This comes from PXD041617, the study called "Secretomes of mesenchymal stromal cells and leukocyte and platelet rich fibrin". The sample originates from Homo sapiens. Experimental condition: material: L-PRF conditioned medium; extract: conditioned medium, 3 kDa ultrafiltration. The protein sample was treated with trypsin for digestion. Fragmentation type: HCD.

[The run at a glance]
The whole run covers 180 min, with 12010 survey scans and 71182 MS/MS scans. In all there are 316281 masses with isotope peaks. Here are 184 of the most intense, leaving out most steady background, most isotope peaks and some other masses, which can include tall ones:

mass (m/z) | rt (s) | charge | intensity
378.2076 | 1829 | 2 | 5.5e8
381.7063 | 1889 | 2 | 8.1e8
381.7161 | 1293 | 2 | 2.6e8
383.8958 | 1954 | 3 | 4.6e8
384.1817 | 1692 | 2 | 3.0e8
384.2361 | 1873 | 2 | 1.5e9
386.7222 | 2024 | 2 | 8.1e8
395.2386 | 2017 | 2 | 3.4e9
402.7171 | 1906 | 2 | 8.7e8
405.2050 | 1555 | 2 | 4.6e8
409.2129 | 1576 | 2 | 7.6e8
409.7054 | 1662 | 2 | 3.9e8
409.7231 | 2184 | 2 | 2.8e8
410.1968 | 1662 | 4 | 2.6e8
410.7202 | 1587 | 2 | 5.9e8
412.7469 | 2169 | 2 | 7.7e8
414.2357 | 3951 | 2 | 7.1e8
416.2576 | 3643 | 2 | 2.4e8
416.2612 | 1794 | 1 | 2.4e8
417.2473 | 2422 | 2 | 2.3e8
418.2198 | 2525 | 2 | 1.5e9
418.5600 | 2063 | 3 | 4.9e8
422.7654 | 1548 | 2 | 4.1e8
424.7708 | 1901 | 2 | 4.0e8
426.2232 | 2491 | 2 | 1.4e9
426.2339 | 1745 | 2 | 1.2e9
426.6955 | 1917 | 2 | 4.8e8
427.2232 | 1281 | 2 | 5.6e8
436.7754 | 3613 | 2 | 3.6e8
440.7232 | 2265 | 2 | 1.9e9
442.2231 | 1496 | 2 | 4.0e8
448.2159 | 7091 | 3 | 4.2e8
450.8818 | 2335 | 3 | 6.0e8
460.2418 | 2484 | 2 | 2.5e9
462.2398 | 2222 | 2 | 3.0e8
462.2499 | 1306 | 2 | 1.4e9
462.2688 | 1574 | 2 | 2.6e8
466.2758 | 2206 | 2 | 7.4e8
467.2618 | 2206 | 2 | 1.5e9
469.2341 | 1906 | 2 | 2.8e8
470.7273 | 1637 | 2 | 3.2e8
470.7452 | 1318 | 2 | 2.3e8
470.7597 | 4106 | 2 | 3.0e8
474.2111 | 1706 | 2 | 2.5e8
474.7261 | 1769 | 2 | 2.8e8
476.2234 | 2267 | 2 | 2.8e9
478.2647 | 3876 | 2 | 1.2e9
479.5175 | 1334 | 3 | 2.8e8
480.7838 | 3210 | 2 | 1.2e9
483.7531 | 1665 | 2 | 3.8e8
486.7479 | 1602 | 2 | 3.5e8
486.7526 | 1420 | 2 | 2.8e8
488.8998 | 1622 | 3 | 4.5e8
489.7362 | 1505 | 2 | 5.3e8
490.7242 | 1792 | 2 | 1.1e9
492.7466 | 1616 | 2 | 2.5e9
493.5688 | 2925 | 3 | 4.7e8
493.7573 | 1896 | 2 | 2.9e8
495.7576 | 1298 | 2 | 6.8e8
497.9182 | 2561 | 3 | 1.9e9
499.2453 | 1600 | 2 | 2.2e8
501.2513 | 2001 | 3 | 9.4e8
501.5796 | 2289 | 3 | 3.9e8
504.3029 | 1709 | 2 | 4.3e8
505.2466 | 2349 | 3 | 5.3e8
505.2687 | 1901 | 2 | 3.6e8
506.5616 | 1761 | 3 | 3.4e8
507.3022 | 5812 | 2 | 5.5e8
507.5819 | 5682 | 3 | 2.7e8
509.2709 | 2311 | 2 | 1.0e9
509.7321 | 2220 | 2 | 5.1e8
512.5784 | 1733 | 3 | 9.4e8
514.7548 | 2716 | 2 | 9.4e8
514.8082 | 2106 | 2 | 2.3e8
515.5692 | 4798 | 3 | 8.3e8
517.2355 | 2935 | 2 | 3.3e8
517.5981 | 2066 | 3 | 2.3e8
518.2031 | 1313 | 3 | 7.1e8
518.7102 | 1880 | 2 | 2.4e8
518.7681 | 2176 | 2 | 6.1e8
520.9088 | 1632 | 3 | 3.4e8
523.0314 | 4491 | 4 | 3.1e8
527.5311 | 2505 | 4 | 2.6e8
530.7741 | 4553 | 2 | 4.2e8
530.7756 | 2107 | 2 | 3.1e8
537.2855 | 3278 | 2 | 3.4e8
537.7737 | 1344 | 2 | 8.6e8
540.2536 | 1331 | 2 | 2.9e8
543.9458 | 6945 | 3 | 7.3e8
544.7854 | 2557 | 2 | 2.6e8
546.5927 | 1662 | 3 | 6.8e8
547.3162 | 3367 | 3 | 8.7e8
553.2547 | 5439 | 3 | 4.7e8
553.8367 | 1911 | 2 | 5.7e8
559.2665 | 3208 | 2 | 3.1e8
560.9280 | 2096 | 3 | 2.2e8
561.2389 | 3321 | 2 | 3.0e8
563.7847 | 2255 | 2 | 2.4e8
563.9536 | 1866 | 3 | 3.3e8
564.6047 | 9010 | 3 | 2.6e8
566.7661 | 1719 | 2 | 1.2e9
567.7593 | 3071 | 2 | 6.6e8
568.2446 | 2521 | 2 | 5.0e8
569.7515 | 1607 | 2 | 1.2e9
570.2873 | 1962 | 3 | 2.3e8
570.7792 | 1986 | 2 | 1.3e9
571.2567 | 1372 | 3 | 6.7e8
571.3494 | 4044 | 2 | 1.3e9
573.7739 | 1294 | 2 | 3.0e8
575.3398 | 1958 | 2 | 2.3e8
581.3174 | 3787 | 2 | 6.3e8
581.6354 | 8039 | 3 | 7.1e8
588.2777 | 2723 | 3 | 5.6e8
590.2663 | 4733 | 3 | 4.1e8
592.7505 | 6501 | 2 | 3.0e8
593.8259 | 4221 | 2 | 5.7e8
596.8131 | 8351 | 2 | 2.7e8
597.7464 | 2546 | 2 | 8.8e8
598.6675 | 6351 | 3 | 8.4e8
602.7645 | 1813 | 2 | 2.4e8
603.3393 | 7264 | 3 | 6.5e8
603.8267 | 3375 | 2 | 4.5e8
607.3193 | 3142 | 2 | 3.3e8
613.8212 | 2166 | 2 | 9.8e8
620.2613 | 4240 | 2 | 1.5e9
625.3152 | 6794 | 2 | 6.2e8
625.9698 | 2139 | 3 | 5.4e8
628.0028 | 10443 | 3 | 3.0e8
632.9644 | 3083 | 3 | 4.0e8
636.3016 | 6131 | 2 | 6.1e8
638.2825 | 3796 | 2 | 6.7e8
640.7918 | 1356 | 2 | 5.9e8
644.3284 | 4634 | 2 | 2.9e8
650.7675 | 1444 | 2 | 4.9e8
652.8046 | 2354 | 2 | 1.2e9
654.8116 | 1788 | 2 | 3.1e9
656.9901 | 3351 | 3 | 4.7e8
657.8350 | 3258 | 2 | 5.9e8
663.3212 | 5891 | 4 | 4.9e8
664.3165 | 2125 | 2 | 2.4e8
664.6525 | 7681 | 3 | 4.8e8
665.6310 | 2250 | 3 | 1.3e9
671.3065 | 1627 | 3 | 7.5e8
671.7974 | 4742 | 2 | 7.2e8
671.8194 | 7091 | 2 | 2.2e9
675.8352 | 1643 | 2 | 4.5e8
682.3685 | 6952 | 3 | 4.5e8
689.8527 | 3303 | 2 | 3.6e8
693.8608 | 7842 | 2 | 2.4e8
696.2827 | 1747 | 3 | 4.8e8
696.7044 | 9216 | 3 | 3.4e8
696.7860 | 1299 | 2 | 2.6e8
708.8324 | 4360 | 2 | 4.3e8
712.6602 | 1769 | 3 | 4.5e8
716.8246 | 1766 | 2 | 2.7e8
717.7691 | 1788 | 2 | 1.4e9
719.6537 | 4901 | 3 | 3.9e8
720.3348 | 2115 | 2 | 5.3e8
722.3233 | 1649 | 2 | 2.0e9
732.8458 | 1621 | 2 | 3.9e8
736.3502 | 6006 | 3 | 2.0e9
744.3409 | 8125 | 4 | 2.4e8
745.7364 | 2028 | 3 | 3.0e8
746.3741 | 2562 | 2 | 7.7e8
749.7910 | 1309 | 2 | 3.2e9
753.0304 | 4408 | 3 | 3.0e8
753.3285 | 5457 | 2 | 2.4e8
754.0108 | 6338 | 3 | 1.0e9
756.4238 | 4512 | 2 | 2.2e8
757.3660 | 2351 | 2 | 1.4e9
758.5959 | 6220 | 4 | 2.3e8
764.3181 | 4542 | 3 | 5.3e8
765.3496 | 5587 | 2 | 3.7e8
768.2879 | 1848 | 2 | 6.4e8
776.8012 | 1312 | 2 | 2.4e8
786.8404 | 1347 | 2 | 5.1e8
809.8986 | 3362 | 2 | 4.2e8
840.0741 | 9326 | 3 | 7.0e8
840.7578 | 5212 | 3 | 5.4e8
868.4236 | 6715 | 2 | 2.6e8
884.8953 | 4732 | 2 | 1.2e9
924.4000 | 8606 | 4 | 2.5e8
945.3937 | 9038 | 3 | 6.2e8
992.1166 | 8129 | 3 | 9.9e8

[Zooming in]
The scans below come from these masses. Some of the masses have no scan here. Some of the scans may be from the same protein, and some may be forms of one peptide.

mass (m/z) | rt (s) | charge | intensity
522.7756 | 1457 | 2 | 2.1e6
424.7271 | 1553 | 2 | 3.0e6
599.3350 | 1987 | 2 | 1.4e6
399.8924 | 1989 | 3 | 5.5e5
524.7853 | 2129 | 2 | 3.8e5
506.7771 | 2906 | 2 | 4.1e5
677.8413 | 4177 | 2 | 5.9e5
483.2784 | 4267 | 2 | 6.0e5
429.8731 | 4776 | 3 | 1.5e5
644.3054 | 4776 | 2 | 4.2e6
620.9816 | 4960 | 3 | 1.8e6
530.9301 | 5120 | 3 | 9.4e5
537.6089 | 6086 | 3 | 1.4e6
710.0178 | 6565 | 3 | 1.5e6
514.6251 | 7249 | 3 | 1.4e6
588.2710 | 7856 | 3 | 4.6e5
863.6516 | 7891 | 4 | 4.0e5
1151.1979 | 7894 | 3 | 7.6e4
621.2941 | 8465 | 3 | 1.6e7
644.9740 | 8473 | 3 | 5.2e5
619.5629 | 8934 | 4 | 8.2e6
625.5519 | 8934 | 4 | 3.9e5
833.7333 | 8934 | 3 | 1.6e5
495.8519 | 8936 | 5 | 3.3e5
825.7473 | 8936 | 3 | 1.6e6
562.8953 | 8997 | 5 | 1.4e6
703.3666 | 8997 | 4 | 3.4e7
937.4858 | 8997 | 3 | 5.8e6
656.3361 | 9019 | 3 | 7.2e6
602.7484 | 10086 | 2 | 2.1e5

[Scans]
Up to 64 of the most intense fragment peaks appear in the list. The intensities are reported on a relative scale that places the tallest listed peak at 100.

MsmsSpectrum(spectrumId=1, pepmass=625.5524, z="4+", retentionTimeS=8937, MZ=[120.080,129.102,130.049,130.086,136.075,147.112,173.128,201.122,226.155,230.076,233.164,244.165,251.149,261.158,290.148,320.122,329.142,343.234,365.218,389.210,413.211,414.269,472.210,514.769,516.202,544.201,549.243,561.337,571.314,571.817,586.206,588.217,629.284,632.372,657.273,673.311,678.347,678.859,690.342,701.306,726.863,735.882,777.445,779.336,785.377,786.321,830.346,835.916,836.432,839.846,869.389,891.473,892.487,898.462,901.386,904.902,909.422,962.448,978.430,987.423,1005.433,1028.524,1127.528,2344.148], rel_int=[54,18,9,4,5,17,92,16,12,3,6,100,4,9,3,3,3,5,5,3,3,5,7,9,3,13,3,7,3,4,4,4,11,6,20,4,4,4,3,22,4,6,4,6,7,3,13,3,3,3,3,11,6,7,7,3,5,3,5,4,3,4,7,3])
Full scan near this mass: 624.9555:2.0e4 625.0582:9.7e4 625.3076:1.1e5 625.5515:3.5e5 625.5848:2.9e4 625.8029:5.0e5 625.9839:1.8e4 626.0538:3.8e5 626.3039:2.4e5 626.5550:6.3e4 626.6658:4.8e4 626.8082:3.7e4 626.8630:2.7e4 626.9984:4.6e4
Fragment matches: 244.165 (y2), 173.128 (a2), 120.080 (immonium F), 701.306 (b6), 129.102 (y1-H2O), 147.112 (y1), 201.122 (b2), 830.346 (b7), 226.155 (y2-H2O), 891.473 (y8), 514.769 (y9 2+), 261.158 (int. LF), 561.337 (y5), 901.386 (b8), 632.372 (y6), 233.164 (int. LF-CO), 414.269 (y4), 343.234 (y3), 571.817 (y10 2+ iso1), 251.149 (int. LH), 726.863 (y13-NH3 2+), 1028.524 (y9), 130.086 (y1-NH3), 673.311 (a6), 588.217 (b5), 571.314 (y10 2+), 230.076 (int. ND), 290.148 (int. AFA), 329.142 (int. NDV)
Proposed peptide: SLFTDLEAENDVLHC[Carbamidomethyl]VAFAVPK with an aluminium ion in place of three protons (+23.958 Da); the site is not settled - 90%
Source protein: Alpha-2-macroglobulin (A2M, P01023)

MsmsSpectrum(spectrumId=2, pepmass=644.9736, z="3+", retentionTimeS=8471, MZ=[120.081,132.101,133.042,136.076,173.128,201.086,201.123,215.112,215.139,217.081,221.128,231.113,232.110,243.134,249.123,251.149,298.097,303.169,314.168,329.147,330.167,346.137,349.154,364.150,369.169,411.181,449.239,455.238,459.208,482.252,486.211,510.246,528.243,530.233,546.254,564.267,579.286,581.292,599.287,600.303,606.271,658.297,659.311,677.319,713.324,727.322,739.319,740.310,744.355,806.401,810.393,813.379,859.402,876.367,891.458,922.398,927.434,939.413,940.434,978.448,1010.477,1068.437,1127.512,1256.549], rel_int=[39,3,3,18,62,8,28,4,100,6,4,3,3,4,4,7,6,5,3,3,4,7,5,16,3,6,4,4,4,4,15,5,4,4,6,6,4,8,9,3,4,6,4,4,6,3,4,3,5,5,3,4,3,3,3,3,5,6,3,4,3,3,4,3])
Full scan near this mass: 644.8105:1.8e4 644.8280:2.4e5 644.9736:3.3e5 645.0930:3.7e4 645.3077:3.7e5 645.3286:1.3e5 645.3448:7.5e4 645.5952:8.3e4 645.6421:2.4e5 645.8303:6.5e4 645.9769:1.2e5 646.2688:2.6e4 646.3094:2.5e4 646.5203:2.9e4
Fragment matches: 173.128 (a2), 120.081 (immonium F), 201.123 (b2), 364.150 (int. FTD), 486.211 (y4), 599.287 (y5), 346.137 (int. FTD-H2O), 546.254 (b5-H2O), 411.181 (int. LHC[Carbamidomethyl]), 564.267 (b5), 510.246 (int. VLHC[Carbamidomethyl]), 349.154 (y3), 927.434 (y8), 806.401 (b7), 330.167 (int. TDL), 1127.512 (y10), 813.379 (y7), 449.239 (b4), 459.208 (int. TDLE), 1256.549 (y11), 329.147 (int. NDV), 133.042 (immonium C(cam)), 314.168 (int. LEA)
Proposed peptide: SLFTDLEAENDVLHC[Carbamidomethyl]VA - 99%
Source protein: Alpha-2-macroglobulin (A2M, P01023)

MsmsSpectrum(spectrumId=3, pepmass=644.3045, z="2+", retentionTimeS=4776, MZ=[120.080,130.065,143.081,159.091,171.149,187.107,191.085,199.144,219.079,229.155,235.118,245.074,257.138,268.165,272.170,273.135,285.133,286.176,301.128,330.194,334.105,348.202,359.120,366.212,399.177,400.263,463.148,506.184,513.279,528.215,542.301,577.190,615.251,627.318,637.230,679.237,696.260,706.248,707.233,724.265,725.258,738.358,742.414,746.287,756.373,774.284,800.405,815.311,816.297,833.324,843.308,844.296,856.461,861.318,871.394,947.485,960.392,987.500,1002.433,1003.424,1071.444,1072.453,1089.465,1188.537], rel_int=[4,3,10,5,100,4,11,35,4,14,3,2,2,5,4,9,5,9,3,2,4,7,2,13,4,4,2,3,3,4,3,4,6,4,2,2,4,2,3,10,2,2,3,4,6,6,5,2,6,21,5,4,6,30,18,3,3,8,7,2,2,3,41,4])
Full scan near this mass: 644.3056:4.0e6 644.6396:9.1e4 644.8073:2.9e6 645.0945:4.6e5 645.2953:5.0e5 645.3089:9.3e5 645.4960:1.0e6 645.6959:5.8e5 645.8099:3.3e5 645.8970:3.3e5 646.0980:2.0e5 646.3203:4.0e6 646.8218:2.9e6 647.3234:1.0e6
Fragment matches: 171.149 (a2), 1089.465 (y9), 199.144 (b2), 871.394 (y7), 229.155 (y2), 366.212 (y3), 191.085 (int. SM-CO), 286.176 (b3), 348.202 (y3-H2O), 1002.433 (y8), 756.373 (y6), 268.165 (b3-H2O), 285.133 (int. FH), 120.080 (immonium F), 219.079 (int. SM), 399.177 (int. NFH), 187.107 (int. VS), 334.105 (int. SMD), 1188.537 (y10), 513.279 (y4), 235.118 (int. HP), 359.120 (int. DEN), 738.358 (y6-H2O), 257.138 (int. FH-CO), 463.148 (int. SMDE)
Proposed peptide: VVSMDENFHPL - 99%
Source protein: Alpha-2-macroglobulin (A2M, P01023)

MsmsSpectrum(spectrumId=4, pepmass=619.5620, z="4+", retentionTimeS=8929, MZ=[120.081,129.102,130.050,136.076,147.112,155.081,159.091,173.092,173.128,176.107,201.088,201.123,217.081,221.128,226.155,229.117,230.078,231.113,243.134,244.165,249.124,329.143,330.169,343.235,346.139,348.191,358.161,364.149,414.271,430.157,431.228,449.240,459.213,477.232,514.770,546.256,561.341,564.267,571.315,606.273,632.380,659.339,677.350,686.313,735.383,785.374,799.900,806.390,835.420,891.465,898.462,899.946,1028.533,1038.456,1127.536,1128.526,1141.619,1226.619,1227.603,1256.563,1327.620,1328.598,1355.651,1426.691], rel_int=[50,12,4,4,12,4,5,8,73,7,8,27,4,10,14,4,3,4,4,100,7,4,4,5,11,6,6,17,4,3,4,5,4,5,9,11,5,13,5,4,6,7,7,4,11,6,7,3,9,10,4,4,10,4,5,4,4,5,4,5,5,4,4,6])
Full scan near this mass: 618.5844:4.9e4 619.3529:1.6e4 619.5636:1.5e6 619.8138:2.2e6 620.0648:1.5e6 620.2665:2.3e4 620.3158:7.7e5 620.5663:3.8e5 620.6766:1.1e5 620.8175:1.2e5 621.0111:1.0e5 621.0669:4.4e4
Relative to scan 1, this peptide measures about 23.96 Da lighter. Recurring here: scan 1's y2, y3, y4, y5, y6, y9, y9 2+ and y10 2+. Shifted by that mass: scan 1's b5 to 564.267, b6 to 677.350, b7 to 806.390.
Fragment matches: 244.165 (y2), 173.128 (a2), 120.081 (immonium F), 201.123 (b2), 364.149 (int. FTD), 226.155 (y2-H2O), 564.267 (b5), 129.102 (y1-H2O), 147.112 (y1), 735.383 (y13 2+), 546.256 (b5-H2O), 346.139 (int. FTD-H2O), 221.128 (int. FT-CO), 1028.533 (y9), 514.770 (y9 2+), 835.420 (y15 2+), 201.088 (int. EA), 173.092 (int. EA-CO), 677.350 (b6), 659.339 (b6-H2O), 799.900 (y14 2+), 249.124 (int. FT), 632.380 (y6), 348.191 (b3), 358.161 (int. DLE), 343.235 (y3), 477.232 (int. LFTD), 449.240 (b4), 561.341 (y5), 571.315 (y10 2+), 329.143 (int. NDV), 243.134 (int. LE), 414.271 (y4), 431.228 (b4-H2O), 1141.619 (y10), 229.117 (int. DL), 217.081 (int. TD), 231.113 (int. FT-H2O), 899.946 (y16 2+), 230.078 (int. ND), 430.157 (int. AEND), 806.390 (b7)
Proposed peptide: SLFTDLEAENDVLHC[Carbamidomethyl]VAFAVPK - 99%
Source protein: Alpha-2-macroglobulin (A2M, P01023)

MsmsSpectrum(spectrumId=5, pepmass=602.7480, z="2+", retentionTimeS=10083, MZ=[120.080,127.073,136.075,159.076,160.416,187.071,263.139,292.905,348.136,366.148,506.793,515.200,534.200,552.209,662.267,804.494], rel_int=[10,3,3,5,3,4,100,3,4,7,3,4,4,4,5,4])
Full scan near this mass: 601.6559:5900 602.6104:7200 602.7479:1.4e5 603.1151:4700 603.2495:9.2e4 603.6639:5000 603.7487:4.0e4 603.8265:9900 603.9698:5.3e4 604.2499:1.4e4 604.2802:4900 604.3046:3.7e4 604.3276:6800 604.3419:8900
Fragment matches: 263.139 (y2), 120.080 (immonium F), 366.148 (int. SFM), 159.076 (a2), 662.267 (b6-H2O), 515.200 (b5-H2O), 187.071 (b2), 348.136 (int. SFM-H2O)
Proposed peptide: DAMQSFMMPF - 35%
Source protein: WW domain-binding protein 2 (WBP2, Q969T9), if the peptide is right

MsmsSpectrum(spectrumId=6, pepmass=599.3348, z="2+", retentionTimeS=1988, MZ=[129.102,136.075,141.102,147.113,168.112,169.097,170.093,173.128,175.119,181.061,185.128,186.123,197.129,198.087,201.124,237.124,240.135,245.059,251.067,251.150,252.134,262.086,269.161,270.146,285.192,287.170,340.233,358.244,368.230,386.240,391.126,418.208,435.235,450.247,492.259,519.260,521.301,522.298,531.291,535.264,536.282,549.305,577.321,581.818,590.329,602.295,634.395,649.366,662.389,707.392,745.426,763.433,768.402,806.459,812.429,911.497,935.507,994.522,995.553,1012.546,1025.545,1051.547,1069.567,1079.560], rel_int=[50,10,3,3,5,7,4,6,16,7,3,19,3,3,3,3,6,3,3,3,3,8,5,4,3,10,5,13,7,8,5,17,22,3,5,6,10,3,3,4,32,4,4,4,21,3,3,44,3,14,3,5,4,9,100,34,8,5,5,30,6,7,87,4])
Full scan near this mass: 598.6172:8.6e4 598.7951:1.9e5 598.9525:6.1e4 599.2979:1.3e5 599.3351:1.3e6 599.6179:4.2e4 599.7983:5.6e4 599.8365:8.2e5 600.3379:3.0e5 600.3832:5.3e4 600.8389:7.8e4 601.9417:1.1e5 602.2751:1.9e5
Fragment matches: 812.429 (y6), 1069.567 (y9), 649.366 (y5), 911.497 (y7), 536.282 (y4), 1012.546 (y8), 435.235 (y3), 590.329 (precursor-H2O 2+), 186.123 (b2), 418.208 (y3-NH3), 175.119 (y1), 358.244 (a4), 136.075 (immonium Y), 287.170 (b3), 386.240 (b4), 169.097 (b2-NH3), 368.230 (b4-H2O), 1051.547 (y9-H2O), 519.260 (y4-NH3), 173.128 (int. TV-CO), 168.112 (b2-H2O), 763.433 (b7), 269.161 (b3-H2O), 270.146 (b3-NH3), 549.305 (b5), 662.389 (b6), 634.395 (a6), 201.124 (int. TV), 745.426 (b7-H2O), 531.291 (b5-H2O)
Proposed peptide: KGTVYLTPYR - 99%
Source protein: WW domain-binding protein 2 (WBP2, Q969T9)

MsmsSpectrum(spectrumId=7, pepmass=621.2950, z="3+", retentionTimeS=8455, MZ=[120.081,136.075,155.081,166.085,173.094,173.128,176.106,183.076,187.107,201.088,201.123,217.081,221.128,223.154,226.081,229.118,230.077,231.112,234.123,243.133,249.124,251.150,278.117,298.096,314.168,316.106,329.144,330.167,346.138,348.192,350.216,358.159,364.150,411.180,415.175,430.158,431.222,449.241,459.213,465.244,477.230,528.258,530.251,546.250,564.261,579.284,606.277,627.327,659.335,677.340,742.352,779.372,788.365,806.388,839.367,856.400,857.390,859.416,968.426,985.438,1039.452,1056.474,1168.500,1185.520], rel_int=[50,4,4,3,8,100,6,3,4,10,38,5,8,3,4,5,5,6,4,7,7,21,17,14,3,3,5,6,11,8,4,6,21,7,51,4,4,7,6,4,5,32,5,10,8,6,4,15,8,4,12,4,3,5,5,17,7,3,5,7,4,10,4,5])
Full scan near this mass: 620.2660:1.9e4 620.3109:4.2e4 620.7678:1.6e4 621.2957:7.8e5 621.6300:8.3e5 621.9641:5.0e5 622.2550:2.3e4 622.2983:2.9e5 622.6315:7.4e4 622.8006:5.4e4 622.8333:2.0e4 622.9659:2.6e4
Against scan 2, this peptide measures about 71.04 Da lighter. The peaks in common include that scan's b2, b4, b5 and b7. Moved by the same mass: scan 2's y3 to 278.117 (y2 here), y4 to 415.175 (y3 here), y5 to 528.258 (y4 here), y7 to 742.352 (y6 here), y8 to 856.400 (y7 here).
Fragment matches: 173.128 (a2), 415.175 (y3), 120.081 (immonium F), 201.123 (b2), 528.258 (y4), 251.150 (int. LH), 364.150 (int. FTD), 278.117 (y2), 856.400 (y7), 627.327 (y5), 298.096 (int. HC[Carbamidomethyl]), 742.352 (y6), 346.138 (int. FTD-H2O), 201.088 (int. EA), 1056.474 (y9), 546.250 (b5-H2O), 348.192 (b3), 564.261 (b5), 221.128 (int. FT-CO), 173.094 (int. EA-CO), 659.335 (b6-H2O), 249.124 (int. FT), 411.180 (int. LHC[Carbamidomethyl]), 985.438 (y8), 449.241 (b4), 243.133 (int. LE), 358.159 (int. DLE), 330.167 (int. TDL), 231.112 (int. FT-H2O), 329.144 (int. NDV), 477.230 (int. LFTD), 1185.520 (y10), 217.081 (int. TD), 230.077 (int. ND), 806.388 (b7), 839.367 (y7-NH3), 229.118 (int. DL), 1039.452 (y9-NH3), 465.244 (int. DVLH), 677.340 (b6), 430.158 (int. AEND), 350.216 (int. VLH), 431.222 (b4-H2O), 1168.500 (y10-NH3), 859.416 (b8-H2O), 223.154 (int. LH-CO), 183.076 (int. EA-H2O), 314.168 (y5 2+)
Proposed peptide: SLFTDLEAENDVLHC[Carbamidomethyl]V - 99%
Source protein: Alpha-2-macroglobulin (A2M, P01023)

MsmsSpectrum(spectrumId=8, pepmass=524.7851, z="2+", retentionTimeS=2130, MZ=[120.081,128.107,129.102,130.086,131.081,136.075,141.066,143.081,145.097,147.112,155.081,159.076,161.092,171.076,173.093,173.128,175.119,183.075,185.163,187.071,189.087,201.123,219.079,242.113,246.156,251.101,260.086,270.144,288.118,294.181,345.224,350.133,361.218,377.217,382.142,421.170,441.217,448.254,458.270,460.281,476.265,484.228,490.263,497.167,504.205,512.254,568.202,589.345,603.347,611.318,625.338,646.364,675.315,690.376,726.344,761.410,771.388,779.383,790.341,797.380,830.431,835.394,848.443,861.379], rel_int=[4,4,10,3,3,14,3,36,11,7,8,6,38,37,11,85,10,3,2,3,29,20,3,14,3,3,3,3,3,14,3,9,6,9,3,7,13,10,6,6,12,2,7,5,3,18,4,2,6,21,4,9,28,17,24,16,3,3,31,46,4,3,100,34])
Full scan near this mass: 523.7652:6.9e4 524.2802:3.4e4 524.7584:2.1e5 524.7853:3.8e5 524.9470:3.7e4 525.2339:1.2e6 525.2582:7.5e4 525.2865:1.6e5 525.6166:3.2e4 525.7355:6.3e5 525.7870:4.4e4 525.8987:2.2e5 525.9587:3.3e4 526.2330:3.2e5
Fragment matches: 848.443 (y8), 173.128 (a2), 201.123 (b2), 690.376 (y6), 761.410 (y7), 175.119 (y1), 490.263 (y4), 603.347 (y5), 361.218 (y3), 830.431 (y8-H2O), 270.144 (b3-H2O)
Proposed peptide: TVSASLESVR - 99%
Source protein: Alpha-2-macroglobulin (A2M, P01023)

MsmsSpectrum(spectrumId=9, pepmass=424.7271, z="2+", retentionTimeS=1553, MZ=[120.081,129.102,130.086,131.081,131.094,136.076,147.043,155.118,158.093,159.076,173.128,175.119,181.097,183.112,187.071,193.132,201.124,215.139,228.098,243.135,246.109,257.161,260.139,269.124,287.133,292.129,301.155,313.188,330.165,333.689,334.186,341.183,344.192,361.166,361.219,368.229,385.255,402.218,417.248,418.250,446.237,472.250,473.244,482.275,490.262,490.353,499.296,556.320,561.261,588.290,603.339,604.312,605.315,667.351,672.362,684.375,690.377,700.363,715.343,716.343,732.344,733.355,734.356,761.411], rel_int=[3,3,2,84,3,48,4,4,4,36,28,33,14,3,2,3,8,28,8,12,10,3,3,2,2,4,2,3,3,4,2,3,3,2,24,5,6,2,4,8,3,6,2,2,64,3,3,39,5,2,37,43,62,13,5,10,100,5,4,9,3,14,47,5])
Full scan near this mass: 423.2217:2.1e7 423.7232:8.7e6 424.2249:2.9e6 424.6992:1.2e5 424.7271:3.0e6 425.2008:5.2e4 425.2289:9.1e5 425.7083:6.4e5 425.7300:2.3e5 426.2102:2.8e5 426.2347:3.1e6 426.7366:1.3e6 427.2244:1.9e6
Against scan 8, the neutral mass is about 200.12 Da lighter. Recurring here: that scan's y1, y3, y4, y5, y6 and y7.
Fragment matches: 690.377 (y6), 131.081 (a2), 490.262 (y4), 603.339 (y5), 159.076 (b2), 175.119 (y1), 215.139 (int. LE-CO), 173.128 (int. SL-CO), 361.219 (y3), 243.135 (int. LE), 246.109 (b3), 201.124 (int. SL), 228.098 (b3-H2O), 472.250 (y4-H2O), 672.362 (y6-H2O), 761.411 (y7), 158.093 (y1-NH3), 183.112 (int. SL-H2O), 257.161 (y2-NH3), 330.165 (int. SLE), 341.183 (b4-H2O), 344.192 (y3-NH3)
Proposed peptide: SASLESVR - 99%
Source protein: Alpha-2-macroglobulin (A2M, P01023)

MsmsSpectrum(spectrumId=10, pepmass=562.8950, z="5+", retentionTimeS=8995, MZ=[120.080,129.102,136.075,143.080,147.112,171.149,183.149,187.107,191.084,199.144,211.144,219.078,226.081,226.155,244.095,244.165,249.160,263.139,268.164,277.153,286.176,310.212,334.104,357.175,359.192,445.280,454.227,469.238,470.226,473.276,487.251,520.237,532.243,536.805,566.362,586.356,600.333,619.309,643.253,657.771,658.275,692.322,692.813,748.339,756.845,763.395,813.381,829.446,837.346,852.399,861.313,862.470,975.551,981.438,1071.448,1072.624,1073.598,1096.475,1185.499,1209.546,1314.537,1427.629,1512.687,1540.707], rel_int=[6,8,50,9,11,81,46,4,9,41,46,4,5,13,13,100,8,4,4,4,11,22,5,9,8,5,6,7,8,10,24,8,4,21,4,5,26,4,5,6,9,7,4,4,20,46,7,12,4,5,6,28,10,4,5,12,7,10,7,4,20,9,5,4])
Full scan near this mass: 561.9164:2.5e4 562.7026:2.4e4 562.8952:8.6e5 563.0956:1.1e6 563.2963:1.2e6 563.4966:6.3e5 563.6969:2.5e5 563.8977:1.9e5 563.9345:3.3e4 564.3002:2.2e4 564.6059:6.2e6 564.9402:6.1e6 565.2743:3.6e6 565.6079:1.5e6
Fragment matches: 244.165 (y2), 171.149 (a2), 136.075 (immonium Y), 211.144 (int. PL), 763.395 (y6), 183.149 (int. PL-CO), 199.144 (b2), 862.470 (y7), 600.333 (y5), 487.251 (y4), 310.212 (int. PLV), 536.805 (y9 2+), 756.845 (b13 2+), 244.095 (int. EN), 226.155 (y2-H2O), 147.112 (y1), 286.176 (b3), 975.551 (y8), 473.276 (int. PLVY), 191.084 (int. SM-CO), 357.175 (int. LNE), 520.237 (int. YIQD), 470.226 (y4-NH3), 129.102 (y1-H2O), 359.192 (y3), 249.160 (int. YI-CO), 692.322 (b12 2+), 813.381 (b14 2+), 469.238 (y4-H2O), 120.080 (immonium F), 454.227 (int. PLNE), 334.104 (int. SMD), 226.081 (int. EN-H2O), 586.356 (int. PLVYI), 1512.687 (b13), 277.153 (int. YI), 748.339 (b13-NH3 2+), 268.164 (b3-H2O), 219.078 (int. SM), 532.243 (b5), 187.107 (int. VS), 263.139 (int. VY)
Proposed peptide: VVSMDENFHPLNELIPLVYIQDPK - 99%
Source protein: Alpha-2-macroglobulin (A2M, P01023)

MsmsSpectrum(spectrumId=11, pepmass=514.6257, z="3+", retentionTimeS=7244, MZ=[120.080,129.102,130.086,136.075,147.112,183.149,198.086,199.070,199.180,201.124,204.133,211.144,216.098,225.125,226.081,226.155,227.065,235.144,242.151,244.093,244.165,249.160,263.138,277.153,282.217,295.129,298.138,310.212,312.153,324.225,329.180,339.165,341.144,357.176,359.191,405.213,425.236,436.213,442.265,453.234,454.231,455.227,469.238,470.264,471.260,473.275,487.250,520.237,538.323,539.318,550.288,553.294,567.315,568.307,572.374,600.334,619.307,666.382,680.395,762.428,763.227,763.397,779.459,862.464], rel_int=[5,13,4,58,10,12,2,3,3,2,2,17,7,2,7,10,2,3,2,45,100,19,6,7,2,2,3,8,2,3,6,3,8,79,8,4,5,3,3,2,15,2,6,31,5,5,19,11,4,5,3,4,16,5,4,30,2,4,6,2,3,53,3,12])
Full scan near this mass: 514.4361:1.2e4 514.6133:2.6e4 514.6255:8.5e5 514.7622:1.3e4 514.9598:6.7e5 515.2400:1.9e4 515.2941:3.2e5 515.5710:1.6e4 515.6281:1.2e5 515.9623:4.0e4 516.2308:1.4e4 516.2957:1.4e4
Against scan 10, the neutral mass is about 1268.58 Da lighter. Shared peaks include that scan's y1, y2, y3, y4, y5, y6 and y7.
Fragment matches: 244.165 (y2), 357.176 (b3), 136.075 (immonium Y), 763.397 (y6), 244.093 (b2), 470.264 (b4), 600.334 (y5), 249.160 (int. YI-CO), 487.250 (y4), 211.144 (int. IP), 567.315 (b5), 454.231 (int. IQDP), 129.102 (y1-H2O), 183.149 (int. IP-CO), 862.464 (y7), 520.237 (int. YIQD), 147.112 (y1), 226.155 (y2-H2O), 359.191 (y3), 341.144 (int. QDP), 310.212 (int. PLV), 216.098 (a2), 226.081 (b2-H2O), 277.153 (int. YI), 469.238 (y4-H2O), 329.180 (a3), 680.395 (b6), 263.138 (int. VY), 539.318 (a5), 473.275 (int. PLVY), 405.213 (int. YIQ), 130.086 (y1-NH3), 339.165 (b3-H2O), 324.225 (int. LIP), 550.288 (b5-NH3), 235.144 (int. VY-CO), 779.459 (b7), 442.265 (a4), 242.151 (int. IQ), 227.065 (b2-NH3), 453.234 (b4-NH3)
Proposed peptide: NELIPLVYIQDPK - 99%
Source protein: Alpha-2-macroglobulin (A2M, P01023)

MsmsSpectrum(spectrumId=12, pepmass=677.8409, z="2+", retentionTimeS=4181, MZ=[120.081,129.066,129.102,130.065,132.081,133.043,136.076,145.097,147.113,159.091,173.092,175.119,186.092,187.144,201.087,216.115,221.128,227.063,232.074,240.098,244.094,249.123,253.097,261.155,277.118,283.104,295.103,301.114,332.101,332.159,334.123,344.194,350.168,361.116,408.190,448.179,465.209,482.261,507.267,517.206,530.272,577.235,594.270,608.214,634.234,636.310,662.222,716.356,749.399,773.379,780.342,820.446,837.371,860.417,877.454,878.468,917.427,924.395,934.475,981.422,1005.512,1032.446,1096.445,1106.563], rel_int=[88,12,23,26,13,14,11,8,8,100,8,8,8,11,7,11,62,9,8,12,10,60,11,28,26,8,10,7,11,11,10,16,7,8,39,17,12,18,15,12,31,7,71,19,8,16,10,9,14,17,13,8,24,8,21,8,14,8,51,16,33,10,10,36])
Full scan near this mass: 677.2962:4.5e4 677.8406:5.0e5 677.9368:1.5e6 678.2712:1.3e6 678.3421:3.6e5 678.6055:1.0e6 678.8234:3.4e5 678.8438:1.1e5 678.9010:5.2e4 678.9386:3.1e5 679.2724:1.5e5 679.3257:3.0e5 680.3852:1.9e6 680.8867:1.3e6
Fragment matches: 120.081 (immonium F), 221.128 (a2), 249.123 (b2), 934.475 (y9), 1106.563 (y11), 1005.512 (y10), 877.454 (y8), 636.310 (y5), 507.267 (y4), 749.399 (y6), 332.159 (b3-H2O), 175.119 (y1), 350.168 (b3)
Proposed peptide: TFTAGGAIEFGQR - 99%
Source protein: WW domain-binding protein 2 (WBP2, Q969T9)

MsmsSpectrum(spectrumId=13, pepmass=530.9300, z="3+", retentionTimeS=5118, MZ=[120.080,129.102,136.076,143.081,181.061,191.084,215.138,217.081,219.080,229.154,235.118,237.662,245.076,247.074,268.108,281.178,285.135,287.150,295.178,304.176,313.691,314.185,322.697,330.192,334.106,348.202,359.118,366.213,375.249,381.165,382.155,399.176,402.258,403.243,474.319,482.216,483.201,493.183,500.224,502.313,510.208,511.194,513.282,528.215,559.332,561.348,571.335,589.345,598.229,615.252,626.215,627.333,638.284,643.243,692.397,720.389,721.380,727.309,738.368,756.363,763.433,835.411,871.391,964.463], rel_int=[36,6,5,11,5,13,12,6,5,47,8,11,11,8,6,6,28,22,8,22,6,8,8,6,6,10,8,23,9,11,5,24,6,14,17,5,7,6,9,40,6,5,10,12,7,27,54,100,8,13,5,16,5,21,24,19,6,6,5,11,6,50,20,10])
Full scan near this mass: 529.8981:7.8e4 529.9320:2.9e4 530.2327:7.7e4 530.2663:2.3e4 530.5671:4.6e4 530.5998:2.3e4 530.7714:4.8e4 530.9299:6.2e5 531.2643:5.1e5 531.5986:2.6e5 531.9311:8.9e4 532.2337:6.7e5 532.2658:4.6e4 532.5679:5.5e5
Relative to scan 3, this peptide measures about 303.17 Da heavier. Recurring here: that scan's y2, y3, y4, y6 and y7. Moved by the same mass: scan 3's b2 to 502.313 (b4 here), b3 to 589.345 (b5 here).
Fragment matches: 589.345 (b5), 571.335 (b5-H2O), 835.411 (b7), 229.154 (y2), 502.313 (b4), 120.080 (immonium F), 285.135 (int. FH), 561.348 (a5), 399.176 (int. NFH), 366.213 (y3), 287.150 (b2-NH3), 304.176 (b2), 871.391 (y7), 720.389 (b6), 474.319 (a4), 627.333 (y5), 403.243 (b3), 191.084 (int. SM-CO), 245.076 (int. DE), 756.363 (y6), 513.282 (y4), 348.202 (y3-H2O), 964.463 (b8), 375.249 (a3), 235.118 (int. HP), 247.074 (int. MD), 359.118 (int. DEN), 295.178 (b5 2+), 217.081 (int. DE-CO), 334.106 (int. SMD), 219.080 (int. SM), 738.368 (y6-H2O)
Proposed peptide: FRVVSMDENFHPL - 99%
Source protein: Alpha-2-macroglobulin (A2M, P01023)

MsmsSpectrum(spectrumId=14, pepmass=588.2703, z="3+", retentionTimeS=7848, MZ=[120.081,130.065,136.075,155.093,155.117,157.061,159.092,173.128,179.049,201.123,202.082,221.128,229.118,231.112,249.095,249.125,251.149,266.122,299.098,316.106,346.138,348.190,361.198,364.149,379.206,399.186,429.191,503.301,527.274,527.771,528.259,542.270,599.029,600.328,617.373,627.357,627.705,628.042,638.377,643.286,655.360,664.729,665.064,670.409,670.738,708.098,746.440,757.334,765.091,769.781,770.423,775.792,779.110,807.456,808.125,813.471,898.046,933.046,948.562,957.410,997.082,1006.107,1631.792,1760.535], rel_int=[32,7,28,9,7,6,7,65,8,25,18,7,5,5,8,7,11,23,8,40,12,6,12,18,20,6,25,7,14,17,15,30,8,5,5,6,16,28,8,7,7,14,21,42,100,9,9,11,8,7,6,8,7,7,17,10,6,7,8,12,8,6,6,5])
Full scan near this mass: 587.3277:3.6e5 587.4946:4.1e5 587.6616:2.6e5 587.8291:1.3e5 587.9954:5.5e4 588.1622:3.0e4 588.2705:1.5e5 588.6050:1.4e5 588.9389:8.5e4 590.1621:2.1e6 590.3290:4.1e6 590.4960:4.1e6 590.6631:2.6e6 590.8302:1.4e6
Relative to scan 7, the neutral mass is about 99.07 Da lighter. The peaks in common include scan 7's b2 and b3. Moved by the same mass: that scan's y2 to 179.049 (y1 here), y3 to 316.106 (y2 here), y4 to 429.191 (y3 here), y5 to 528.259 (y4 here), y6 to 643.286 (y5 here).
Fragment matches: 173.128 (a2), 316.106 (y2), 120.081 (immonium F), 429.191 (y3), 201.123 (b2), 364.149 (int. FTD), 528.259 (y4), 957.410 (y8), 346.138 (int. FTD-H2O), 757.334 (y6), 179.049 (y1), 643.286 (y5), 348.190 (b3)
Proposed peptide: SLFTDLEAENDVLHC[Carbamidomethyl] - 99%
Source protein: Alpha-2-macroglobulin (A2M, P01023)

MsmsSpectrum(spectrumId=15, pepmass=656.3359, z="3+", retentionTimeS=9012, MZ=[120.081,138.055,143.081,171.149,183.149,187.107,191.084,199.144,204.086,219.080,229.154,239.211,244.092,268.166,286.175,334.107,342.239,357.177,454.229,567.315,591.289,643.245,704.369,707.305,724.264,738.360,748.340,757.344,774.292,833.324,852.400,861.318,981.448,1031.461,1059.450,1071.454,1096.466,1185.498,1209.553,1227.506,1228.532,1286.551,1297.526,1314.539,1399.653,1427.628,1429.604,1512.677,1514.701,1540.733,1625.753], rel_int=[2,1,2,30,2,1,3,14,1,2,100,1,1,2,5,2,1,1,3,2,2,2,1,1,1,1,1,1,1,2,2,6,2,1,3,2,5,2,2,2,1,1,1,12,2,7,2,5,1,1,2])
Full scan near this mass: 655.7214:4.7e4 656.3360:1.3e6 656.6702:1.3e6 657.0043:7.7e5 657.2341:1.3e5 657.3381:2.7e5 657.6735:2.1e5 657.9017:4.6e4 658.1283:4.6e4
Compared with scan 3, the neutral mass is about 679.39 Da heavier. Recurring here: that scan's b2, b3 and y2.
Fragment matches: 229.154 (y2), 171.149 (a2), 199.144 (b2), 286.175 (b3), 1512.677 (b13), 1059.450 (b9), 191.084 (int. SM-CO), 454.229 (int. PLNE), 268.166 (b3-H2O), 334.107 (int. SMD), 120.081 (immonium F), 1625.753 (b14), 567.315 (int. PLNEL), 219.080 (int. SM), 244.092 (int. EN), 1031.461 (a9), 357.177 (int. LNE), 342.239 (y3), 187.107 (int. VS)
Proposed peptide: VVSMDENFHPLNELIPL - 90%
Source protein: Alpha-2-macroglobulin (A2M, P01023)

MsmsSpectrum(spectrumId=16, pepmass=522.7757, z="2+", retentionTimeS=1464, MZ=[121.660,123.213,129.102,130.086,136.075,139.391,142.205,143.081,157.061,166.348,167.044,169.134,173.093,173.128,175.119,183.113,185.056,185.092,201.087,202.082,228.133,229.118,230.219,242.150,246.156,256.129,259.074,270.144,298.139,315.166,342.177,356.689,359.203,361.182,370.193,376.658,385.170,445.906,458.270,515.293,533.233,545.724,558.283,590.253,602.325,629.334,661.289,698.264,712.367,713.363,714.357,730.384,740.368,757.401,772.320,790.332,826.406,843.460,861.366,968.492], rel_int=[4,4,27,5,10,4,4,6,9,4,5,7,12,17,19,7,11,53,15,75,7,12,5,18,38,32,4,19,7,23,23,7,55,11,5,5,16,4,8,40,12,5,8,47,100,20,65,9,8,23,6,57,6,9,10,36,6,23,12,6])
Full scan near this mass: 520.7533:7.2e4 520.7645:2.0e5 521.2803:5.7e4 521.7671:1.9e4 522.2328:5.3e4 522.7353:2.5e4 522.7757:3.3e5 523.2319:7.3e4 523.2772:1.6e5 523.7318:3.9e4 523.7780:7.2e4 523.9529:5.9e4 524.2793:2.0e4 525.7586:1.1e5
Fragment matches: 602.325 (y6), 202.082 (b2), 730.384 (y7), 359.203 (y3), 185.092 (int. PS), 515.293 (y5), 315.166 (b3), 843.460 (y8), 342.177 (y3-NH3), 713.363 (y7-NH3), 175.119 (y1), 242.150 (int. LQ), 185.056 (b2-NH3), 458.270 (y4), 712.367 (y7-H2O), 298.139 (b3-NH3), 356.689 (y7-H2O 2+), 228.133 (int. NL)
Proposed peptide: SNLQSGVPSR - 99%
Source protein: Probable non-functional immunoglobulinn kappa variable 1-37 (IGKV1-37, A0A075B6S9)

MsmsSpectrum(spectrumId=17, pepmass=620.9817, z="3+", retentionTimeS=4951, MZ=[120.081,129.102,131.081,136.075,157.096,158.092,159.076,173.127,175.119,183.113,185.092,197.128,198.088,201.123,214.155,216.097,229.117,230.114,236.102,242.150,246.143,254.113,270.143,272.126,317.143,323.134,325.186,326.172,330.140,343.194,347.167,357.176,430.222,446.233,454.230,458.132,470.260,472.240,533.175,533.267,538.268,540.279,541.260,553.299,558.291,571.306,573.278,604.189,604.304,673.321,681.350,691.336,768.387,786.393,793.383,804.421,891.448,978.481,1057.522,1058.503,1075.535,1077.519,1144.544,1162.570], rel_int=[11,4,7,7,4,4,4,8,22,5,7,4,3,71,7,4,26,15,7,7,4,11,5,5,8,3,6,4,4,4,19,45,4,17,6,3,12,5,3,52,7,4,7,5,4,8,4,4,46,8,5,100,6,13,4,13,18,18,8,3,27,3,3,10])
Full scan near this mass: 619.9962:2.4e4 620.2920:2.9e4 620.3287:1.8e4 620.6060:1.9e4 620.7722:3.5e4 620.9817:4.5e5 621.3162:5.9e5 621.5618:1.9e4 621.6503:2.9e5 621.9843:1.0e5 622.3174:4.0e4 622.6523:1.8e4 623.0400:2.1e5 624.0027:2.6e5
Fragment matches: 691.336 (y7), 201.123 (a2), 533.267 (y5), 604.304 (y6), 357.176 (b3), 1075.535 (y11), 229.117 (b2), 175.119 (y1), 347.167 (y3), 891.448 (y9), 978.481 (y10), 446.233 (y4), 230.114 (int. TQ), 804.421 (y8), 786.393 (b7), 470.260 (b4), 254.113 (int. SPS-H2O), 1162.570 (y12), 1057.522 (b10), 673.321 (y7-H2O), 571.306 (b5), 317.143 (int. TQS), 185.092 (int. SP), 131.081 (int. SA-CO), 214.155 (int. IQ-CO), 242.150 (int. IQ), 538.268 (y11 2+), 325.186 (int. QLT-H2O), 768.387 (b7-H2O), 681.350 (b6-H2O), 553.299 (b5-H2O), 272.126 (int. SPS), 472.240 (int. PSSLS), 157.096 (int. VG), 129.102 (int. VG-CO), 216.097 (int. QS), 158.092 (y1-NH3), 159.076 (int. SA), 343.194 (int. QLT), 330.140 (y3-NH3), 573.278 (y12-NH3 2+), 1058.503 (y11-NH3), 198.088 (int. QS-H2O), 1144.544 (y12-H2O)
Proposed peptide: DIQLTQSPSSLSASVGDR - 99%
Source protein: Probable non-functional immunoglobulinn kappa variable 1-37 (IGKV1-37, A0A075B6S9)

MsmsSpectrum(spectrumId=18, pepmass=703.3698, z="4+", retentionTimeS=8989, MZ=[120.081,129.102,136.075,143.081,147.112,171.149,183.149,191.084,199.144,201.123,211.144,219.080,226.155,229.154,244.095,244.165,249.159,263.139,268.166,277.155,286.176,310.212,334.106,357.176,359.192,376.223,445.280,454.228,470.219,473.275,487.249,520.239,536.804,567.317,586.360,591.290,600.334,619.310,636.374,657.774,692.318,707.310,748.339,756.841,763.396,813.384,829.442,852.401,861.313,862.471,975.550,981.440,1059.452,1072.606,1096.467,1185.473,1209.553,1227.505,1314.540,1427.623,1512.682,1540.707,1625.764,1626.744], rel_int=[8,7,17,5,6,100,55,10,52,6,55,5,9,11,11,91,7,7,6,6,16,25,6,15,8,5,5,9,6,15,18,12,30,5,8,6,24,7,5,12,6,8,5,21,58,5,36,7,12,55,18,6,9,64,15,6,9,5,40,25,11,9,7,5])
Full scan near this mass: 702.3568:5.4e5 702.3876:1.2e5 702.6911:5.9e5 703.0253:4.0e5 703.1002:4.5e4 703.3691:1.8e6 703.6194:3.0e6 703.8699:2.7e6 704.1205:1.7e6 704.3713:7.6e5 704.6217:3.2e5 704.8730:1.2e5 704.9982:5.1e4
Same neutral mass as scan 10, in a different charge state and at about the same time. The peaks in common include that scan's y2, y3, y4, y5, y6, y7, y8 and y9 2+.
Fragment matches: 171.149 (a2), 244.165 (y2), 1072.606 (y9), 763.396 (y6), 183.149 (int. PL-CO), 211.144 (int. PL), 862.471 (y7), 199.144 (b2), 536.804 (y9 2+), 310.212 (int. PLV), 600.334 (y5), 756.841 (b13 2+), 487.249 (y4), 975.550 (y8), 136.075 (immonium Y), 286.176 (b3), 473.275 (int. PLVY), 357.176 (int. LNE), 520.239 (int. YIQD), 244.095 (int. EN), 1512.682 (b13), 191.084 (int. SM-CO), 1059.452 (b9), 226.155 (y2-H2O), 454.228 (int. PLNE), 120.081 (immonium F), 359.192 (y3), 586.360 (int. PLVYI), 1625.764 (b14), 249.159 (int. YI-CO), 263.139 (int. VY), 129.102 (y1-H2O), 147.112 (y1), 268.166 (b3-H2O), 470.219 (y4-NH3), 692.318 (b12 2+), 334.106 (int. SMD), 277.155 (int. YI), 219.080 (int. SM), 376.223 (int. LVY), 567.317 (int. PLNEL), 813.384 (b14 2+)
Proposed peptide: VVSMDENFHPLNELIPLVYIQDPK - 99%
Source protein: Alpha-2-macroglobulin (A2M, P01023)

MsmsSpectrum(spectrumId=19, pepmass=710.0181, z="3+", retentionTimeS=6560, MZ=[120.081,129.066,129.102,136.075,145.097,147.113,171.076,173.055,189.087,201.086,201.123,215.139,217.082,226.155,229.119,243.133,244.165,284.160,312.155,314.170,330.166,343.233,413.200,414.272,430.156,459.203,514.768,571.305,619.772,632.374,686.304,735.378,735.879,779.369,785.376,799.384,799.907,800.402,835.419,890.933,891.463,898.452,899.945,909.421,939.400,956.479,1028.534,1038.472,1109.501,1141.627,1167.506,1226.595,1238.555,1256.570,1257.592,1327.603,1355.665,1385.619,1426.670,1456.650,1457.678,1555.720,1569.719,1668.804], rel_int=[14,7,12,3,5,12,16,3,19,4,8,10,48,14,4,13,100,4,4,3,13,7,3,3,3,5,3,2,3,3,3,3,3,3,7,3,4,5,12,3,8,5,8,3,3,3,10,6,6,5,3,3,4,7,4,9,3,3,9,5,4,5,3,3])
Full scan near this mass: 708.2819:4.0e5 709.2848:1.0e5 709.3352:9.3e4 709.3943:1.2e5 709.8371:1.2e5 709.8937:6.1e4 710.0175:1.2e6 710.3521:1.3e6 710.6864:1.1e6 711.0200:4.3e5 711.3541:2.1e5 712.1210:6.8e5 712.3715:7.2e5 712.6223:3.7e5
Against scan 4, this peptide measures about 347.19 Da lighter. Shared peaks include scan 4's y9, y9 2+, y10, y10 2+, y13 2+, y14 2+, y15 2+ and y16 2+. Moved by the same mass: scan 4's b5 to 217.082 (b2 here), b6 to 330.166 (b3 here), b7 to 459.203 (b4 here).
Fragment matches: 244.165 (y2), 217.082 (b2), 189.087 (a2), 120.081 (immonium F), 226.155 (y2-H2O), 330.166 (b3), 243.133 (int. LE), 147.113 (y1), 129.102 (y1-H2O), 835.419 (y15 2+), 1028.534 (y9), 215.139 (int. LE-CO), 201.123 (int. DL-CO), 891.463 (y8), 899.945 (y16 2+), 343.233 (y3), 1141.627 (y10), 459.203 (b4), 800.402 (y14 2+ iso1), 799.907 (y14 2+), 201.086 (int. EA), 229.119 (int. DL), 312.155 (b3-H2O), 735.879 (y13 2+ iso1), 430.156 (int. AEND), 414.272 (y4), 514.768 (y9 2+), 735.378 (y13 2+), 632.374 (y6), 890.933 (y16-H2O 2+), 314.170 (int. LEA), 956.479 (y17 2+), 571.305 (y10 2+)
Proposed peptide: TDLEAENDVLHC[Carbamidomethyl]VAFAVPK - 99%
Source protein: Alpha-2-macroglobulin (A2M, P01023)

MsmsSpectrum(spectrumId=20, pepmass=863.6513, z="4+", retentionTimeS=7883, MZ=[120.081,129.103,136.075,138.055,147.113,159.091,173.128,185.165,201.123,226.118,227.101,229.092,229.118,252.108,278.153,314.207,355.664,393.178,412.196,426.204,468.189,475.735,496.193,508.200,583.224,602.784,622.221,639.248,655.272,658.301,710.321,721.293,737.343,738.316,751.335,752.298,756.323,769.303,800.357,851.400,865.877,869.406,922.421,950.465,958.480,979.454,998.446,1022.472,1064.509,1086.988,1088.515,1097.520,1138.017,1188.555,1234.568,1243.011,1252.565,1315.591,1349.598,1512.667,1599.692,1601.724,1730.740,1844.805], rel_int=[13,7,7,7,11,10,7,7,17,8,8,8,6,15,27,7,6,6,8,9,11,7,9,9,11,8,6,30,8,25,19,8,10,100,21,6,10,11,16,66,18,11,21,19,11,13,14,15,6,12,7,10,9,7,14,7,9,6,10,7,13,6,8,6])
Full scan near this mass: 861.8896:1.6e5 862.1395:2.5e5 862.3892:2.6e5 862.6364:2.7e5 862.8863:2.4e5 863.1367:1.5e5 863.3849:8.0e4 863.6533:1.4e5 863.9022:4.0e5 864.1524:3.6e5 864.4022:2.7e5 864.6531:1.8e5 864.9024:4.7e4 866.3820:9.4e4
Fragment matches: 738.316 (b8), 851.400 (b9), 639.248 (b7), 278.153 (y2), 922.421 (y15 2+), 950.465 (b10), 710.321 (a8), 865.877 (y14 2+), 201.123 (int. SI), 800.357 (y13 2+), 1022.472 (y17 2+), 252.108 (b2), 998.446 (y8), 1234.568 (y10), 120.081 (immonium F), 1599.692 (y13), 1086.988 (y18 2+), 468.189 (b4), 869.406 (y7), 147.113 (y1), 756.323 (y6), 1097.520 (y9), 1349.598 (y11), 426.204 (b9 2+), 508.200 (y4), 655.272 (y5), 721.293 (b8-NH3), 412.196 (y10 3+), 1730.740 (y14), 229.092 (int. NN), 475.735 (b10 2+), 129.103 (y1-H2O), 1512.667 (y12), 173.128 (int. SI-CO), 136.075 (immonium Y), 314.207 (int. SIL), 393.178 (y3), 622.221 (b7-NH3), 229.118 (int. VE), 1064.509 (b11)
Proposed peptide: NHSEGGGVIVNNTESILMSYDHVELTFN[Deamidated]DMK - 98%
Source protein: WW domain-binding protein 2 (WBP2, Q969T9)

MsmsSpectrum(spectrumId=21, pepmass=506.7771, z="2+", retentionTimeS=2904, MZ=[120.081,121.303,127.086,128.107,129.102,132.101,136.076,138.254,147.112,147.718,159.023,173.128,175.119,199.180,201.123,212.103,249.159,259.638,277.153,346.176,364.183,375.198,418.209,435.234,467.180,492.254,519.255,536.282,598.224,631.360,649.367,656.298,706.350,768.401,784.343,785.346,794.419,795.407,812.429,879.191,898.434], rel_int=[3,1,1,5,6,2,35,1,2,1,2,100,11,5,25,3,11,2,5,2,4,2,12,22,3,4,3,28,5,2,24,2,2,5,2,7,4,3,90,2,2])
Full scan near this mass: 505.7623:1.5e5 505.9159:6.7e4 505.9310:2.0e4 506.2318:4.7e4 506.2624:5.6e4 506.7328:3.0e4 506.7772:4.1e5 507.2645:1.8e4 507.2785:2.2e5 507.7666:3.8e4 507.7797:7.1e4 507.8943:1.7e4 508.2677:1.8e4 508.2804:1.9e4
Compared with scan 6, the neutral mass is about 185.12 Da lighter. Recurring here: scan 6's y1, y3, y4, y5 and y6. Moved by the same mass: that scan's b4 to 201.123 (b2 here), b5 to 364.183 (b3 here).
Fragment matches: 173.128 (a2), 812.429 (y6), 136.076 (immonium Y), 536.282 (y4), 201.123 (b2), 649.367 (y5), 435.234 (y3), 418.209 (y3-NH3), 249.159 (int. YL-CO), 175.119 (y1), 277.153 (int. YL), 364.183 (b3), 794.419 (y6-H2O), 519.255 (y4-NH3), 795.407 (y6-NH3), 631.360 (y5-H2O), 346.176 (b3-H2O), 259.638 (y4-H2O 2+)
Proposed peptide: TVYLTPYR - 99%
Source protein: WW domain-binding protein 2 (WBP2, Q969T9)

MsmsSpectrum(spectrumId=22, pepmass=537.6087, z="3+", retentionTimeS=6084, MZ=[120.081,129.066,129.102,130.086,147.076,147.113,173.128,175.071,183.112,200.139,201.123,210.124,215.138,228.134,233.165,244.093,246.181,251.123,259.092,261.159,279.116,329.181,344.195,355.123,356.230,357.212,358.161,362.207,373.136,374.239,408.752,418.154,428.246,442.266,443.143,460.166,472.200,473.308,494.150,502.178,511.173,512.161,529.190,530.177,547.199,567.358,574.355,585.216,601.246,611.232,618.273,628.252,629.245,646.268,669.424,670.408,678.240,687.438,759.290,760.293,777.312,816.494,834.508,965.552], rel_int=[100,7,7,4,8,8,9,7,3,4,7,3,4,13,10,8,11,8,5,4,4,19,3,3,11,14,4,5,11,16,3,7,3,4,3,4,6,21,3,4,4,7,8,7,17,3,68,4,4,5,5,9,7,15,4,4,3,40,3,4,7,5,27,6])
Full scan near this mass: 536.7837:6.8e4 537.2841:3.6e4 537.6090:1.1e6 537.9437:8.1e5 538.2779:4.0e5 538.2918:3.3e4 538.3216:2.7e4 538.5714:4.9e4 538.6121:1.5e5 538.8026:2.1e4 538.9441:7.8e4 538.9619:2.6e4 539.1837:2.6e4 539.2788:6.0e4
Fragment matches: 120.081 (immonium F), 574.355 (y5), 687.438 (y6), 834.508 (y7), 473.308 (y4), 329.181 (int. TVQ), 547.199 (b5), 374.239 (y3), 646.268 (b6), 357.212 (y3-NH3), 228.134 (int. VQ), 356.230 (y3-H2O), 246.181 (y2), 373.136 (int. NEE), 233.165 (int. FL-CO), 628.252 (b6-H2O), 173.128 (int. TV-CO), 147.076 (a2), 251.123 (int. MF-CO), 147.113 (y1), 529.190 (b5-H2O), 244.093 (int. NE), 629.245 (b6-NH3), 418.154 (b4), 201.123 (int. TV), 175.071 (b2), 530.177 (b5-NH3), 777.312 (b7), 129.102 (y1-H2O), 965.552 (y8), 472.200 (int. NEEV), 618.273 (a6), 816.494 (y7-H2O), 259.092 (int. EE), 362.207 (int. FLT), 442.266 (int. LTVQ), 460.166 (int. SNEE), 279.116 (int. MF), 200.139 (int. VQ-CO), 670.408 (y6-NH3), 130.086 (y1-NH3), 261.159 (int. FL), 358.161 (int. EEV), 215.138 (int. LT), 669.424 (y6-H2O), 183.112 (int. TV-H2O), 408.752 (y7-H2O 2+), 759.290 (b7-H2O), 344.195 (int. FLT-H2O), 355.123 (int. NEE-H2O)
Proposed peptide: SSNEEVMFLTVQVK - 99%
Source protein: Alpha-2-macroglobulin (A2M, P01023)

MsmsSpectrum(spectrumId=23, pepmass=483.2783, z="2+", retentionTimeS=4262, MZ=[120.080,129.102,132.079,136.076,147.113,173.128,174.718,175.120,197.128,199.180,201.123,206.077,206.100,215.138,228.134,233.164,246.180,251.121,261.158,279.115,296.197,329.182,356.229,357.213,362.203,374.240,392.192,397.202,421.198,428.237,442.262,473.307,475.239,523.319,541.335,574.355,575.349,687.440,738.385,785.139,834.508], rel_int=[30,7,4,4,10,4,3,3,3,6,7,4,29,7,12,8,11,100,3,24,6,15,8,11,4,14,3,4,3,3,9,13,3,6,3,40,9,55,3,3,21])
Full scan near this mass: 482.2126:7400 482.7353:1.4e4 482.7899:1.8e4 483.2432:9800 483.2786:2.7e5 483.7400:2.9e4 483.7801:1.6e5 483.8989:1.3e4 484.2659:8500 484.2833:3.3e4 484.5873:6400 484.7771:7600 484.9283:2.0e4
Against scan 22, the neutral mass is about 645.26 Da lighter. Shared peaks include that scan's y1, y2, y3, y4, y5, y6 and y7.
Fragment matches: 251.121 (a2), 687.440 (y6), 574.355 (y5), 120.080 (immonium F), 279.115 (b2), 834.508 (y7), 329.182 (int. TVQ), 374.240 (y3), 473.307 (y4), 228.134 (int. VQ), 357.213 (y3-NH3), 246.180 (y2), 147.113 (y1), 442.262 (int. LTVQ), 356.229 (y3-H2O), 233.164 (int. FL-CO), 129.102 (y1-H2O), 201.123 (int. TV), 215.138 (int. LT), 173.128 (int. TV-CO), 197.128 (int. LT-H2O), 475.239 (b4-H2O), 261.158 (int. FL)
Proposed peptide: MFLTVQVK - 99%
Source protein: Alpha-2-macroglobulin (A2M, P01023)

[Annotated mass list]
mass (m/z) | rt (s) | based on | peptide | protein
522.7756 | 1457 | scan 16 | SNLQSGVPSR | IGKV1-37
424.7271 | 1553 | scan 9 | SASLESVR | A2M
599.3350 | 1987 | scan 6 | KGTVYLTPYR | WBP2
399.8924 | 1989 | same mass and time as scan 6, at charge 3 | KGTVYLTPYR | WBP2
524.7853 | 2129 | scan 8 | TVSASLESVR | A2M
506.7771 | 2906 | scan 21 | TVYLTPYR | WBP2
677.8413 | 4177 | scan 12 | TFTAGGAIEFGQR | WBP2
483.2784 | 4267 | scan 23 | MFLTVQVK | A2M
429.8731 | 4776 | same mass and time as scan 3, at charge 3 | VVSMDENFHPL | A2M
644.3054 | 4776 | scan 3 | VVSMDENFHPL | A2M
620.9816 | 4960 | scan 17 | DIQLTQSPSSLSASVGDR | IGKV1-37
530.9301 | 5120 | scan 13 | FRVVSMDENFHPL | A2M
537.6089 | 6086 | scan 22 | SSNEEVMFLTVQVK | A2M
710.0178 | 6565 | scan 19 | TDLEAENDVLHC[Carbamidomethyl]VAFAVPK | A2M
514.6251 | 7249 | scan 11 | NELIPLVYIQDPK | A2M
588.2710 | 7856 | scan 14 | SLFTDLEAENDVLHC[Carbamidomethyl] | A2M
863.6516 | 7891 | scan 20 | NHSEGGGVIVNNTESILMSYDHVELTFN[Deamidated]DMK | WBP2
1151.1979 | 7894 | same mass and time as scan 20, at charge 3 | NHSEGGGVIVNNTESILMSYDHVELTFN[Deamidated]DMK | WBP2
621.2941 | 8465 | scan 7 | SLFTDLEAENDVLHC[Carbamidomethyl]V | A2M
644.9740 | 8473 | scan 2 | SLFTDLEAENDVLHC[Carbamidomethyl]VA | A2M
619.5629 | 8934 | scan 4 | SLFTDLEAENDVLHC[Carbamidomethyl]VAFAVPK | A2M
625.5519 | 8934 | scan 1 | SLFTDLEAENDVLHC[Carbamidomethyl]VAFAVPK with an aluminium ion in place of three protons (+23.958 Da); the site is not settled | A2M
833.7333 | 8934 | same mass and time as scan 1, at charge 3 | SLFTDLEAENDVLHC[Carbamidomethyl]VAFAVPK plus an aluminium ion in place of three protons (+23.958 Da), site not determined | A2M
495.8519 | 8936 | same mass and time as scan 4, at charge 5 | SLFTDLEAENDVLHC[Carbamidomethyl]VAFAVPK | A2M
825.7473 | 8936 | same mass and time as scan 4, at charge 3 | SLFTDLEAENDVLHC[Carbamidomethyl]VAFAVPK | A2M
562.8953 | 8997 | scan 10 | VVSMDENFHPLNELIPLVYIQDPK | A2M
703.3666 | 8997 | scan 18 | VVSMDENFHPLNELIPLVYIQDPK | A2M
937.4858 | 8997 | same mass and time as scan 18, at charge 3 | VVSMDENFHPLNELIPLVYIQDPK | A2M
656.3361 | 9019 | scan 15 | VVSMDENFHPLNELIPL | A2M
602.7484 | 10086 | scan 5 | DAMQSFMMPF (only a guess) | WBP2, if the peptide is right

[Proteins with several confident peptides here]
- Scans 1, 2, 3, 4, 7, 8, 9, 10, 11, 13, 14, 15, 18, 19, 22 and 23: 14 peptides of Alpha-2-macroglobulin (A2M, P01023). These scans cover residues 59-68, 72-93, 95-108 and 146-171 of its 1474 residues.
- Scans 6, 12, 20 and 21: 4 peptides of WW domain-binding protein 2 (WBP2, Q969T9). These scans cover residues 6-36, 47-56 and 113-125 of its 261 residues. Scan 5 may belong here too.
- Scans 16 and 17: 2 peptides of Probable non-functional immunoglobulinn kappa variable 1-37 (IGKV1-37, A0A075B6S9). These scans cover residues 23-40 and 74-83 of its 117 residues.